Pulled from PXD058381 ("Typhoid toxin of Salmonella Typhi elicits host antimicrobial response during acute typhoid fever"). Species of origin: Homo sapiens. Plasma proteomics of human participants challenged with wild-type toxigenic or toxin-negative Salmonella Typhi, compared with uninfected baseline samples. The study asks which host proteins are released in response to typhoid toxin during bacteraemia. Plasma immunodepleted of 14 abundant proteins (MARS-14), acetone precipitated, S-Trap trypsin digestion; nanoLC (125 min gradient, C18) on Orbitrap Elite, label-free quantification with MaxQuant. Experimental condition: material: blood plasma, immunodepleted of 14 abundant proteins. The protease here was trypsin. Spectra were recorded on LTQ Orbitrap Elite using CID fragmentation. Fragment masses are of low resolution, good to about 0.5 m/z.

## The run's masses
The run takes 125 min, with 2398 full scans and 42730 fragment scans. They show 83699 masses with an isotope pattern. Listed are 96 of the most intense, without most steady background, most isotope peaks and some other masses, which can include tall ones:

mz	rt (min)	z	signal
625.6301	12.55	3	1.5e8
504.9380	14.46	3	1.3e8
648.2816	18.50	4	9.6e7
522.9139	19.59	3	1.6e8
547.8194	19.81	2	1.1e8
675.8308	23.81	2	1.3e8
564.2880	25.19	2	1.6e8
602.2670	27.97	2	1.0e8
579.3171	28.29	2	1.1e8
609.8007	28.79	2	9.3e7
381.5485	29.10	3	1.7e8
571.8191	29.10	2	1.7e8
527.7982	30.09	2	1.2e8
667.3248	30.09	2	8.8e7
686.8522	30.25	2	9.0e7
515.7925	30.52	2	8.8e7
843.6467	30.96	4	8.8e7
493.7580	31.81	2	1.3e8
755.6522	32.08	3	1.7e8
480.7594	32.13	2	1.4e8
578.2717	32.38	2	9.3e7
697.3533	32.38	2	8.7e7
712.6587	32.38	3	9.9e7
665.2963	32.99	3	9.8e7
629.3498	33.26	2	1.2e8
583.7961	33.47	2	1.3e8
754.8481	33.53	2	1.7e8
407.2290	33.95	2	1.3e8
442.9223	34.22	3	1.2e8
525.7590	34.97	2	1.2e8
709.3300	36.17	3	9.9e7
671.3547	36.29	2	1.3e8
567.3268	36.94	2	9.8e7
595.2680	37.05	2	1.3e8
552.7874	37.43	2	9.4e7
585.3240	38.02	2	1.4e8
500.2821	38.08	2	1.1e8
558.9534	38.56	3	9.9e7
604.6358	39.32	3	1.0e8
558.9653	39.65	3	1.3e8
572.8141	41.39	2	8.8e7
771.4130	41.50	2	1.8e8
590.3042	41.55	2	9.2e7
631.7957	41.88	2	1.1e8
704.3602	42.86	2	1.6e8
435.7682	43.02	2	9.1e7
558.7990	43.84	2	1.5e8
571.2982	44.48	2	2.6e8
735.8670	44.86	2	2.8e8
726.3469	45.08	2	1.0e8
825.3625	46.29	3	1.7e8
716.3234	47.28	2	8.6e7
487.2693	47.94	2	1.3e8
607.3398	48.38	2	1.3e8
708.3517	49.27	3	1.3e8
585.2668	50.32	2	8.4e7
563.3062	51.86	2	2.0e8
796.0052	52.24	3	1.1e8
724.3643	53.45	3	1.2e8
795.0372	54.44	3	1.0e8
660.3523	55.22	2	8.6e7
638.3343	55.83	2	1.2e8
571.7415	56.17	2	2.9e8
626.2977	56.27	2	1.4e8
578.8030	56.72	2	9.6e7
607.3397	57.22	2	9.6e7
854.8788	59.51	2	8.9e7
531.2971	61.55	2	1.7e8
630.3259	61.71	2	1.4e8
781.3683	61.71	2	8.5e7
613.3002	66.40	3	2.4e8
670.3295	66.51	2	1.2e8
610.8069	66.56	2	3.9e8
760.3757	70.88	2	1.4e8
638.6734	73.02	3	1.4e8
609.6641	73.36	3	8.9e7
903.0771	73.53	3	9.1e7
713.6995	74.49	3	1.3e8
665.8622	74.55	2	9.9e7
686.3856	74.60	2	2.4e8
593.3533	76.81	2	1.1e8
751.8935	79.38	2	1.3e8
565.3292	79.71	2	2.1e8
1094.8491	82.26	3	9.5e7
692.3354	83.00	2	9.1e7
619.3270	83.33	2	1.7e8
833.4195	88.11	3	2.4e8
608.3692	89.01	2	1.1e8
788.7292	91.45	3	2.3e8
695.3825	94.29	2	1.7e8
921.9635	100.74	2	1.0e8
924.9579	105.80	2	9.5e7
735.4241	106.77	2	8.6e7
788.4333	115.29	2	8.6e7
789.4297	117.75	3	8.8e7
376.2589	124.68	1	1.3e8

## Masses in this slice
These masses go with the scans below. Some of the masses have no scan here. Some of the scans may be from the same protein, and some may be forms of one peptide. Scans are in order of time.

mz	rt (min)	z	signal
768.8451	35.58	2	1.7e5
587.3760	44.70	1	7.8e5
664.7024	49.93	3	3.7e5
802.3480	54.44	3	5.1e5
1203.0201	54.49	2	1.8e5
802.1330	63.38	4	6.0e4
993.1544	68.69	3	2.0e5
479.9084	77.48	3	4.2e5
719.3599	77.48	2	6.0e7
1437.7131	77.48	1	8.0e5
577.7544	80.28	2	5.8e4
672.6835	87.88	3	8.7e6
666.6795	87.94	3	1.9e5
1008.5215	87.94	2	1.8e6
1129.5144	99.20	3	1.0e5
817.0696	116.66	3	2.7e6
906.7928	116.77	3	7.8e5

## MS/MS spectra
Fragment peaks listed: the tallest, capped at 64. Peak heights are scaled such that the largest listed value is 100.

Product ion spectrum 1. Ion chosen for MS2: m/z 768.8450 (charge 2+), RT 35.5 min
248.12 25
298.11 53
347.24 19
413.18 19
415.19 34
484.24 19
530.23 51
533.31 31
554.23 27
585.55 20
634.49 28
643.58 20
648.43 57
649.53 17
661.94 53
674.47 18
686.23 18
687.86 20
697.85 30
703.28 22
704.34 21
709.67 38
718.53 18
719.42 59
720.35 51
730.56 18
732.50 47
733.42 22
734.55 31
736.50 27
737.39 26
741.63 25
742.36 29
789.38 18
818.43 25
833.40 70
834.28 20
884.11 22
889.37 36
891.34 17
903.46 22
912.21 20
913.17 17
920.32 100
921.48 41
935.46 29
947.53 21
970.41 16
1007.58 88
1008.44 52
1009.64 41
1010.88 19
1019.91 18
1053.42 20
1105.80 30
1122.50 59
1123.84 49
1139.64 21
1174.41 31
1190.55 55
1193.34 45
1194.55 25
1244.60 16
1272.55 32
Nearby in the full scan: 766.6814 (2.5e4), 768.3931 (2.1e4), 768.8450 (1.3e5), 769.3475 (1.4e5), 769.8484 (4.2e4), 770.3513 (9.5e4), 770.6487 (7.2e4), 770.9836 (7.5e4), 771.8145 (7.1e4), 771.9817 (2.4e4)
Matches: {"(fo)-VSEADSSNADWVTK": "moderate", "VS(fo)EADSSNADWVTK": "very low"}
Protein: Complement factor B (CFB, P00751)
Peaks accounted for, taking the likeliest candidate: 248.12 y2; 347.24 y3; 533.31 y4; 648.43 y5; 719.42 y6; 833.40 y7; 920.32 y8; 1007.58 y9; 1122.50 y10; 661.94 y12²⁺; 415.19 b4; 530.23 b5; 818.43 b8; 889.37 b9; 1190.55 b11; 903.46 y8-NH3; 686.23 b7-H2O; 1272.55 b12-NH3; 649.53 y5 iso1; 834.28 y7 iso1; 921.48 y8 iso1; 1008.44 y9 iso1

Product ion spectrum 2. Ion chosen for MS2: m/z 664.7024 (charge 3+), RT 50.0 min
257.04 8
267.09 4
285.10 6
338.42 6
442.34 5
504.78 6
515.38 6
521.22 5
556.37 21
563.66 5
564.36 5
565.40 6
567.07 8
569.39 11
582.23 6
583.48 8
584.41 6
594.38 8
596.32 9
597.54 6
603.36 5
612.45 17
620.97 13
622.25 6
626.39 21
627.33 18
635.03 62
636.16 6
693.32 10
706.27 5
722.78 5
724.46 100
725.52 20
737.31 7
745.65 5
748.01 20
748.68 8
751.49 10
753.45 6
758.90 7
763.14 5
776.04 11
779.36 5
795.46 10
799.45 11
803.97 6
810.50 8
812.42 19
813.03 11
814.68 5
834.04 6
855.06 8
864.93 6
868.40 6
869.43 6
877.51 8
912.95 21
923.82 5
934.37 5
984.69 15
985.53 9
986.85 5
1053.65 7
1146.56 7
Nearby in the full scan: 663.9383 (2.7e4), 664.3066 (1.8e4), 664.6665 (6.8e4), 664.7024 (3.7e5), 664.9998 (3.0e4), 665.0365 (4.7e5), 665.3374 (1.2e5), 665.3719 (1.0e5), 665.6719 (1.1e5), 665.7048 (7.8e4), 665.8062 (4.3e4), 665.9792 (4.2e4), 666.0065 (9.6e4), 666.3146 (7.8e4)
Matches: {"(fo)-ANAGKPKDPTFIPAPIQAK": "very low", "ANAGKPK(fo)DPTFIPAPIQAK": "very low", "ANAGKPKDPT(fo)FIPAPIQAK": "very low"}
Protein: Angiotensinogen (AGT, P01019), if the peptide is right
Peaks accounted for, taking the likeliest candidate: 556.37 y5; 724.46 y7; 984.69 y9; 285.10 b3; 567.07 b6; 810.50 b8; 504.78 b10²⁺; 635.03 b12²⁺; 267.09 b3-H2O; 569.39 b11-H2O²⁺; 725.52 y7 iso1; 985.53 y9 iso1

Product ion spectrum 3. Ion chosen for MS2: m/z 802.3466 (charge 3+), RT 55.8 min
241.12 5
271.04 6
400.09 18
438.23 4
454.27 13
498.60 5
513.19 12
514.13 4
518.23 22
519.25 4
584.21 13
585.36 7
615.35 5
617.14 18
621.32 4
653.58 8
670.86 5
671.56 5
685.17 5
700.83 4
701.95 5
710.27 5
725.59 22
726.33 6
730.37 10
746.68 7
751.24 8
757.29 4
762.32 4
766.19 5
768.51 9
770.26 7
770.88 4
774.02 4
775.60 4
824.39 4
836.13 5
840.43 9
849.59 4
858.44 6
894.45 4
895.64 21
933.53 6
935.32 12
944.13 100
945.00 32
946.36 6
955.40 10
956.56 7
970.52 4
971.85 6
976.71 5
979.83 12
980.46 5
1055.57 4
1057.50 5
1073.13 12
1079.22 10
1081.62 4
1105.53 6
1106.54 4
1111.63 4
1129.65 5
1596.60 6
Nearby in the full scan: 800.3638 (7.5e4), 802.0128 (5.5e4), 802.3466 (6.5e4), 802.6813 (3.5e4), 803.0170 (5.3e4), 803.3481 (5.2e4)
Matches: {"M(ox)LADAPPQDPSC(cam)C(cam)SGALYYGSK as its M+1 isotope": "high"}
Protein: Inter-alpha-trypsin inhibitor heavy chain H2 (ITIH2, P19823)
Peaks accounted for: 454.27 y4; 617.14 y5; 730.37 y6; 858.44 y8; 1105.53 y10; 725.59 y13²⁺; 895.64 y16²⁺; 944.13 y17²⁺; 979.83 y18²⁺; 518.23 b5; 615.35 b6; 840.43 b8; 955.40 b9; 894.45 b17²⁺; 1057.50 b19²⁺; 970.52 y18-H2O²⁺; 935.32 y17-NH3²⁺ or y17-H2O²⁺; 519.25 b5 iso1; 956.56 b9 iso1; 1106.54 y10 iso1

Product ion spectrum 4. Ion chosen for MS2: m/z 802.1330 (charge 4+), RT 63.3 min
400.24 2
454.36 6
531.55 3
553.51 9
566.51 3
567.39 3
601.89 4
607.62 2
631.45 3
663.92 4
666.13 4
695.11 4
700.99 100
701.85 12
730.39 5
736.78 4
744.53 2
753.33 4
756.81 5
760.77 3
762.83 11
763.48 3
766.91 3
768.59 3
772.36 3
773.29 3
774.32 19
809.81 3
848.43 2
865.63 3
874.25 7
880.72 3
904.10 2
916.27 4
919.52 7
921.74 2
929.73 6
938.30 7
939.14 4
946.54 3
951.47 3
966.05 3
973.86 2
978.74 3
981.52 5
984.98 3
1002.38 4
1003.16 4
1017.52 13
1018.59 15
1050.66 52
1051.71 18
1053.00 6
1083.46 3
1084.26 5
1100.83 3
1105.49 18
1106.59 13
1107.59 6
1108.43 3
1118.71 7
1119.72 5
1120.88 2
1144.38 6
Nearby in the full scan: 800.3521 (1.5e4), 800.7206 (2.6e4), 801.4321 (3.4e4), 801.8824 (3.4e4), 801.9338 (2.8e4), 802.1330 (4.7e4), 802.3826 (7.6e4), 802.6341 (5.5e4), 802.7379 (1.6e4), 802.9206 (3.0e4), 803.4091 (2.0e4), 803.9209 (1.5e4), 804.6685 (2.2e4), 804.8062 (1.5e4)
Matches: {"GQHPLEWAWPGAQEAPATGDKDSEDTGVVR as its M+1 isotope": "high"}
Protein: Vascular endothelial growth factor receptor 3 (FLT4, P35916)
Peaks accounted for: 774.32 y15²⁺; 700.99 y21³⁺; 762.83 y22³⁺; 848.43 b7; 919.52 b8; 553.51 b9²⁺ or y10²⁺; 1050.66 y21²⁺ or b20²⁺; 1105.49 y10 or b9

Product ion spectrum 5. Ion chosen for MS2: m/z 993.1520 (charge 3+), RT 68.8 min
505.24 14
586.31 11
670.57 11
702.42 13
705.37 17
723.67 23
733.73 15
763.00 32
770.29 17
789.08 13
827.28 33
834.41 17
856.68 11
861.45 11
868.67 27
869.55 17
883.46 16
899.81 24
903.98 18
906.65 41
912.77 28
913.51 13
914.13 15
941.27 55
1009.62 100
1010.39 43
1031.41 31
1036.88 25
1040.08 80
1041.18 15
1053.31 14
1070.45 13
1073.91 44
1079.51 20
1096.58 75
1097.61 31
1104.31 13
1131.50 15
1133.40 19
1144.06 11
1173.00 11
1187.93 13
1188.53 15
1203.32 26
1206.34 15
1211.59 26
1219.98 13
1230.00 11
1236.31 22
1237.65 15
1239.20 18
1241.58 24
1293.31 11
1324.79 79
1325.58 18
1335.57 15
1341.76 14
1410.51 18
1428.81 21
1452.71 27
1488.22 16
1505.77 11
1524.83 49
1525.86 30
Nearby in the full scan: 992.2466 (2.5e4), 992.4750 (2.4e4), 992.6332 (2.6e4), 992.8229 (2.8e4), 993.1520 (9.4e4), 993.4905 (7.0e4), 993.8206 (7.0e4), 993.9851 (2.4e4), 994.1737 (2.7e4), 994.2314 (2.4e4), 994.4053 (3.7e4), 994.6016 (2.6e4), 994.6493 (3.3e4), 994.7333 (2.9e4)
Matches: {"GMADQ(-nh3)DGLKPTIDKPSEDSPPLEMLGPR": "very low"}
Protein: Inter-alpha-trypsin inhibitor heavy chain H1 (ITIH1, P19827), if the peptide is right
Peaks accounted for: 702.42 y6; 912.77 y8; 1009.62 y9; 1096.58 y10; 1211.59 y11; 1524.83 y14; 763.00 y14²⁺; 827.28 y15²⁺; 941.27 y17²⁺; 1040.08 y19²⁺; 1104.31 y20²⁺; 868.67 y24³⁺; 1203.32 b23²⁺; 1079.51 b11-H2O or y10-NH3; 1525.86 y14 iso1

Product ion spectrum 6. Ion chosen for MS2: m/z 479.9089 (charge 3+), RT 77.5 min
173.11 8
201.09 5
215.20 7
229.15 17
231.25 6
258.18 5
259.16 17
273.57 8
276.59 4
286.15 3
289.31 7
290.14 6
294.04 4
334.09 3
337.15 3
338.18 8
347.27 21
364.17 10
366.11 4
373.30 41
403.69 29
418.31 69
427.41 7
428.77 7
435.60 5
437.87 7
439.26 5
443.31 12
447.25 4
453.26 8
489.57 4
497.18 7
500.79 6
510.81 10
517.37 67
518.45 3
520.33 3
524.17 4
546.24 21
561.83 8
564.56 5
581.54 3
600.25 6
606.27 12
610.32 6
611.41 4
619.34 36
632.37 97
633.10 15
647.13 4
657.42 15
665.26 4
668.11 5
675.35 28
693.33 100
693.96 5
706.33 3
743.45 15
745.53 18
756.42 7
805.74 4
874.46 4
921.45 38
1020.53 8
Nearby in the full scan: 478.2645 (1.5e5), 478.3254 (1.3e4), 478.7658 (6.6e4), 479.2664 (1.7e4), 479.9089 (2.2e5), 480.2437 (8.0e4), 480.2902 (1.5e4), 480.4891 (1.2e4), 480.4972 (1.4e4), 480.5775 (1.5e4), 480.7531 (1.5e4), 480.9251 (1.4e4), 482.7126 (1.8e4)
Matches: {"SLDFTELDVAAEK": "very high"}
Protein: Angiotensinogen (AGT, P01019)
Peaks accounted for: 347.27 y3; 418.31 y4; 517.37 y5; 632.37 y6; 745.53 y7; 373.30 y7²⁺; 874.46 y8; 437.87 y8²⁺; 561.83 y10²⁺; 619.34 y11²⁺; 201.09 b2; 693.33 b6; 403.69 b7²⁺; 921.45 b8; 1020.53 b9; 510.81 b9²⁺; 258.18 y2-H2O; 364.17 y7-H2O²⁺; 675.35 b6-H2O; 338.18 b6-H2O²⁺; 173.11 a2; 259.16 y2-NH3 or y5²⁺; 546.24 b10²⁺ or b5-H2O; 518.45 y5 iso1

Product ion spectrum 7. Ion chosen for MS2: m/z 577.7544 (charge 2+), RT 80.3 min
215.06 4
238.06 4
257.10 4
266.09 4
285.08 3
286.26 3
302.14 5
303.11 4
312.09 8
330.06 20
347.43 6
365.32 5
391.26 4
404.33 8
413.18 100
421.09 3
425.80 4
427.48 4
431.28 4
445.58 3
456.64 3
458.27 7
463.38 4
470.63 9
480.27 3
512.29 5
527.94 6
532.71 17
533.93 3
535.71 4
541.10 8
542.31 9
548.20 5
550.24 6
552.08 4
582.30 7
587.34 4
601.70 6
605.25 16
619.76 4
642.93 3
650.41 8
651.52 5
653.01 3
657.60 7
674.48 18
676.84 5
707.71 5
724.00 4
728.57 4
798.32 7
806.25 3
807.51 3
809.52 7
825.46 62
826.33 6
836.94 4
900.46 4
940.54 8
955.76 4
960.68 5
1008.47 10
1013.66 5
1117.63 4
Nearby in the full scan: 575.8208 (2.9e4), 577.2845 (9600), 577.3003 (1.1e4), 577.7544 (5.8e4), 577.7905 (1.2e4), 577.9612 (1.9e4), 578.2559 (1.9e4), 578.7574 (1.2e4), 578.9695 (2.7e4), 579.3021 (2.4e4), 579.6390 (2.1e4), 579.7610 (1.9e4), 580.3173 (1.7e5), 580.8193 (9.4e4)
Matches: {"(fo)-DADPDTFFAK": "moderate"}
Protein: Afamin (AFM, P43652), if the peptide is right
Peaks accounted for: 365.32 y3; 512.29 y4; 825.46 y7; 413.18 y7²⁺; 940.54 y8; 470.63 y8²⁺; 215.06 b2; 330.06 b3; 542.31 b5; 1008.47 b9; 807.51 y7-H2O; 404.33 y7-H2O²⁺; 312.09 b3-H2O; 302.14 a3; 826.33 y7 iso1

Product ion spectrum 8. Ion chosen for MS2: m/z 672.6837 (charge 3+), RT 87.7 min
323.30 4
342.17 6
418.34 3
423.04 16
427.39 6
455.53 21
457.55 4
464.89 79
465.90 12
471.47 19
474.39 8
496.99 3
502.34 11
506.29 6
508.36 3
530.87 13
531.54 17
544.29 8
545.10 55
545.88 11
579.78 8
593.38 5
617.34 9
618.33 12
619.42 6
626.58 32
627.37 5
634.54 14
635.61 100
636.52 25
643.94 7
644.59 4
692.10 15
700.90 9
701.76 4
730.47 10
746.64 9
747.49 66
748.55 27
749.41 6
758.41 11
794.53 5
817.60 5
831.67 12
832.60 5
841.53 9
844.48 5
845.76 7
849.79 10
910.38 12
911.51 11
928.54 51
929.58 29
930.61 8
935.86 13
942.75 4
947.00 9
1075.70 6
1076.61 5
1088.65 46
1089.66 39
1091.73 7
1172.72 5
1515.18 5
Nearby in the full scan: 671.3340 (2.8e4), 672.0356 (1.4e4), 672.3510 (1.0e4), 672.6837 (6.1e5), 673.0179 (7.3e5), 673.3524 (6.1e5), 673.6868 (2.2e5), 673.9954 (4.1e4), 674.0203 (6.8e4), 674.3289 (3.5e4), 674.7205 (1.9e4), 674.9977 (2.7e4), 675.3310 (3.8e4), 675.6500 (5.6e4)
Matches: {"KSDVGFLPPFPTLDPEEK": "very high"}
Protein: Afamin (AFM, P43652)
Peaks accounted for: 502.34 y4; 617.34 y5; 730.47 y6; 831.67 y7; 928.54 y8; 464.89 y8²⁺; 1075.70 y9; 1172.72 y10; 635.61 y11²⁺; 692.10 y12²⁺; 634.54 b6; 747.49 b7; 844.48 b8; 423.04 b8²⁺; 471.47 b9²⁺; 1088.65 b10; 545.10 b10²⁺; 593.38 b11²⁺; 643.94 b12²⁺; 626.58 y11-H2O²⁺; 935.86 b17²⁺ or y17-H2O²⁺; 748.55 b7 iso1; 832.60 y7 iso1; 929.58 y8 iso1; 1089.66 b10 iso1

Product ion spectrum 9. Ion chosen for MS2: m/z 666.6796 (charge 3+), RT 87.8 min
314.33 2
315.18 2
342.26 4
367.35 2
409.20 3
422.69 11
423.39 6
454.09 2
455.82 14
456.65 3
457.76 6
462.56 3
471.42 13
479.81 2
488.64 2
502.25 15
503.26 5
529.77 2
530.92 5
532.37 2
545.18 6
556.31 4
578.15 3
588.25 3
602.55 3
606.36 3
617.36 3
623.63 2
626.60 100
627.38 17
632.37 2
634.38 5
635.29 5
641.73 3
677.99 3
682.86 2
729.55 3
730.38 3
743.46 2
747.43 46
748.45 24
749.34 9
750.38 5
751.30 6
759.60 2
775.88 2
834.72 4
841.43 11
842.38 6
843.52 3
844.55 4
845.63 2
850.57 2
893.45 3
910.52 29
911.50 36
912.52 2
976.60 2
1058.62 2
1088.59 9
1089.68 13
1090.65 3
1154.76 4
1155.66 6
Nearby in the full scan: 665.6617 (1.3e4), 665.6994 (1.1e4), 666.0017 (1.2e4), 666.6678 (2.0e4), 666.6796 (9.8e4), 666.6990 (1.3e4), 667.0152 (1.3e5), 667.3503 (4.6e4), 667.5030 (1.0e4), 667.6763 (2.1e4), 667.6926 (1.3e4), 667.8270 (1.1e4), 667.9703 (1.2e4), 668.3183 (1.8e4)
Compared with scan 8, the neutral mass is about 18.01 Da lighter. Shared peaks include that scan's b6, b7, b8, b8²⁺, b9²⁺, b10 and y4. Moved by the same mass, divided by the ion's charge: that scan's y8 to 910.52, y8²⁺ to 455.82, y11²⁺ to 626.60.
Matches: {"KSDVGFLPPFPT(-h2o)LDPEEK": "low", "KSDVGFLPPFPTLD(-h2o)PEEK": "very low"}
Protein: Afamin (AFM, P43652)
Peaks accounted for, taking the likeliest candidate: 502.25 y4; 910.52 y8; 455.82 y8²⁺; 626.60 y11²⁺; 634.38 b6; 747.43 b7; 844.55 b8; 422.69 b8²⁺; 471.42 b9²⁺; 1088.59 b10; 893.45 y8-NH3; 503.26 y4 iso1; 748.45 b7 iso1; 845.63 b8 iso1

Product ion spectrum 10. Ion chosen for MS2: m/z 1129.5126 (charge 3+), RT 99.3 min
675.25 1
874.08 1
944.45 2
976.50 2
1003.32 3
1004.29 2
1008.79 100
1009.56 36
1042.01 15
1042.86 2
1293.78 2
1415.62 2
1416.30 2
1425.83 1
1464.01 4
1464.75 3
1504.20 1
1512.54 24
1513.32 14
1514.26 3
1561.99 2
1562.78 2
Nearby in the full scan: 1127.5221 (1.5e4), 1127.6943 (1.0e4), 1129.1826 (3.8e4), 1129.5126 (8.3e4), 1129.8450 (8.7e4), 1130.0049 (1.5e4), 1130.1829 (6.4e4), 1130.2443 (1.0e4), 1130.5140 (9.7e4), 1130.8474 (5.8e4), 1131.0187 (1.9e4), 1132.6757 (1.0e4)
Matches: {"TYVPPPFSQDLFTFHADMC(cam)QSQNEELQ(deam)R": "very low", "TYVPPPFSQDLFTFHADMC(cam)QSQN(deam)EELQR": "very low", "TYVPPPFSQDLFTFHADMC(cam)Q(deam)SQNEELQR": "very low", "TYVPPPFSQDLFTFHADMC(cam)QSQ(deam)NEELQR": "very low"}
Protein: Afamin (AFM, P43652), if the peptide is right
Peaks accounted for, taking the likeliest candidate: 1464.01 y24²⁺; 976.50 y24³⁺; 1512.54 y25²⁺; 1008.79 y25³⁺

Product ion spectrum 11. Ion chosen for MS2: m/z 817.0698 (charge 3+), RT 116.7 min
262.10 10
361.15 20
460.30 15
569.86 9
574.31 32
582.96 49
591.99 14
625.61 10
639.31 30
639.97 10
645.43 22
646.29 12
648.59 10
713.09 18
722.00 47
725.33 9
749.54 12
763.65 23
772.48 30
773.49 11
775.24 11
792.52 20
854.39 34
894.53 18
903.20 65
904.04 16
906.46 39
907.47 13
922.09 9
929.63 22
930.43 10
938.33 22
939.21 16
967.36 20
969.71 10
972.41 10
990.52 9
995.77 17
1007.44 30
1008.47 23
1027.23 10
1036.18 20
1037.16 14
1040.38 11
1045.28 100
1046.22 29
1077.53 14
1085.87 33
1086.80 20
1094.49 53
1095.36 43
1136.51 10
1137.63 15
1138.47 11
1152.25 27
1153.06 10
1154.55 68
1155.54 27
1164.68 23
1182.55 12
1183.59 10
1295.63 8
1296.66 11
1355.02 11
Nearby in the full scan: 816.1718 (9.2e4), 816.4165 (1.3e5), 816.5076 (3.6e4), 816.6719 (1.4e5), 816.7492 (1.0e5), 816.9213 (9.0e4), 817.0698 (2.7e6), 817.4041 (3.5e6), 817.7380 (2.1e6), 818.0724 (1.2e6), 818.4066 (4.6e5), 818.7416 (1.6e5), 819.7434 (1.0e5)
Matches: {"HELTDEELQSLFTNFANVVDK": "very high"}
Protein: Afamin (AFM, P43652)
Peaks accounted for: 262.10 y2; 361.15 y3; 460.30 y4; 574.31 y5; 645.43 y6; 792.52 y7; 906.46 y8; 1007.44 y9; 1154.55 y10; 725.33 b6; 854.39 b7; 967.36 b8; 1182.55 b10; 591.99 b10²⁺; 1295.63 b11; 648.59 b11²⁺; 722.00 b12²⁺; 772.48 b13²⁺; 903.20 b15²⁺; 938.33 b16²⁺; 995.77 b17²⁺; 1045.28 b18²⁺; 1094.49 b19²⁺; 1152.25 b20²⁺; 990.52 y9-NH3; 1077.53 b9-H2O; 582.96 b10-H2O²⁺; 639.31 b11-H2O²⁺; 929.63 b16-H2O²⁺; 646.29 y6 iso1; 907.47 y8 iso1; 1008.47 y9 iso1; 1155.54 y10 iso1; 1183.59 b10 iso1

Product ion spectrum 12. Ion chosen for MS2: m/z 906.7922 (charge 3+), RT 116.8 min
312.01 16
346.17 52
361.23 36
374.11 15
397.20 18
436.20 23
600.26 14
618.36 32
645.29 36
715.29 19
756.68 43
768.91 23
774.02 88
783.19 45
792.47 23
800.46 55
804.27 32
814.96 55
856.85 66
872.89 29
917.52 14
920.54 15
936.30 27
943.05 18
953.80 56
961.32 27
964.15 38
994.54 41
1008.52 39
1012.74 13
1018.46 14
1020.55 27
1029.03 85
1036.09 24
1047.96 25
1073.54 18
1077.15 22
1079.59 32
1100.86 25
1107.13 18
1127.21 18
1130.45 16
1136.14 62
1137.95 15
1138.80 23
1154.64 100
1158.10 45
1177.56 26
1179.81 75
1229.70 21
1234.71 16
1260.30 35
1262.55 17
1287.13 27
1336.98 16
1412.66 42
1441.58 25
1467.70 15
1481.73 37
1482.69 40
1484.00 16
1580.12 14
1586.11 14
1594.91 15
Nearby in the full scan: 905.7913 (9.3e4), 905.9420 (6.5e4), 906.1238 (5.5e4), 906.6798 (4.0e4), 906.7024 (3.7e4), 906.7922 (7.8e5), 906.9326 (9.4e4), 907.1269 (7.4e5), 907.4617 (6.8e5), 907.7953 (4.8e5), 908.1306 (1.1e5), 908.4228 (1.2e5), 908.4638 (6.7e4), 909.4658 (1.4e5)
Matches: {"(fo)-LKHELTDEELQSLFTNFANVVDK": "very low"}
Protein: Afamin (AFM, P43652), if the peptide is right
Peaks accounted for: 361.23 y3; 645.29 y6; 792.47 y7; 1154.64 y10; 1482.69 y13; 994.54 b8; 783.19 b13²⁺; 856.85 b14²⁺; 964.15 b16²⁺; 1130.45 b19²⁺; 1179.81 b20²⁺; 1287.13 b22²⁺; 774.02 b13-H2O²⁺

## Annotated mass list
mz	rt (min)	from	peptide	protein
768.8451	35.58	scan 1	(fo)-VSEADSSNADWVTK (site uncertain)	CFB
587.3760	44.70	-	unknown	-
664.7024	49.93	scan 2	(fo)-ANAGKPKDPTFIPAPIQAK (only a guess)	AGT, if the peptide is right
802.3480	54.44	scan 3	M(ox)LADAPPQDPSC(cam)C(cam)SGALYYGSK as its M+1 isotope	ITIH2
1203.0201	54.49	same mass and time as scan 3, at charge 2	M(ox)LADAPPQDPSC(cam)C(cam)SGALYYGSK as its M+1 isotope	ITIH2
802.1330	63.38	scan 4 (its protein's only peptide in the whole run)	GQHPLEWAWPGAQEAPATGDKDSEDTGVVR as its M+1 isotope	FLT4 (rests on one peptide)
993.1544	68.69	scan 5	GMADQ(-nh3)DGLKPTIDKPSEDSPPLEMLGPR (only a guess)	ITIH1, if the peptide is right
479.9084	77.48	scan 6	SLDFTELDVAAEK	AGT
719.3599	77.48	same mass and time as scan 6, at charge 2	SLDFTELDVAAEK	AGT
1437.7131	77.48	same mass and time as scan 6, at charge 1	SLDFTELDVAAEK	AGT
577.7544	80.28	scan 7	(fo)-DADPDTFFAK (uncertain)	AFM, if the peptide is right
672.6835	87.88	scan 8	KSDVGFLPPFPTLDPEEK	AFM
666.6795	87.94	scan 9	KSDVGFLPPFPT(-h2o)LDPEEK (site uncertain)	AFM
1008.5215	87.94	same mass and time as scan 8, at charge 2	KSDVGFLPPFPTLDPEEK	AFM
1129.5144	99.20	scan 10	TYVPPPFSQDLFTFHADMC(cam)QSQNEELQ(deam)R (only a guess)	AFM, if the peptide is right
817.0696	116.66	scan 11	HELTDEELQSLFTNFANVVDK	AFM
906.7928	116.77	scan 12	(fo)-LKHELTDEELQSLFTNFANVVDK (only a guess)	AFM, if the peptide is right

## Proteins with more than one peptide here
- Scans 8, 9 and 11: 2 peptides of Afamin (AFM, P43652). These scans cover residues 130-147 and 559-579 of its 599 residues. Scans 7, 10 and 12 may belong here too.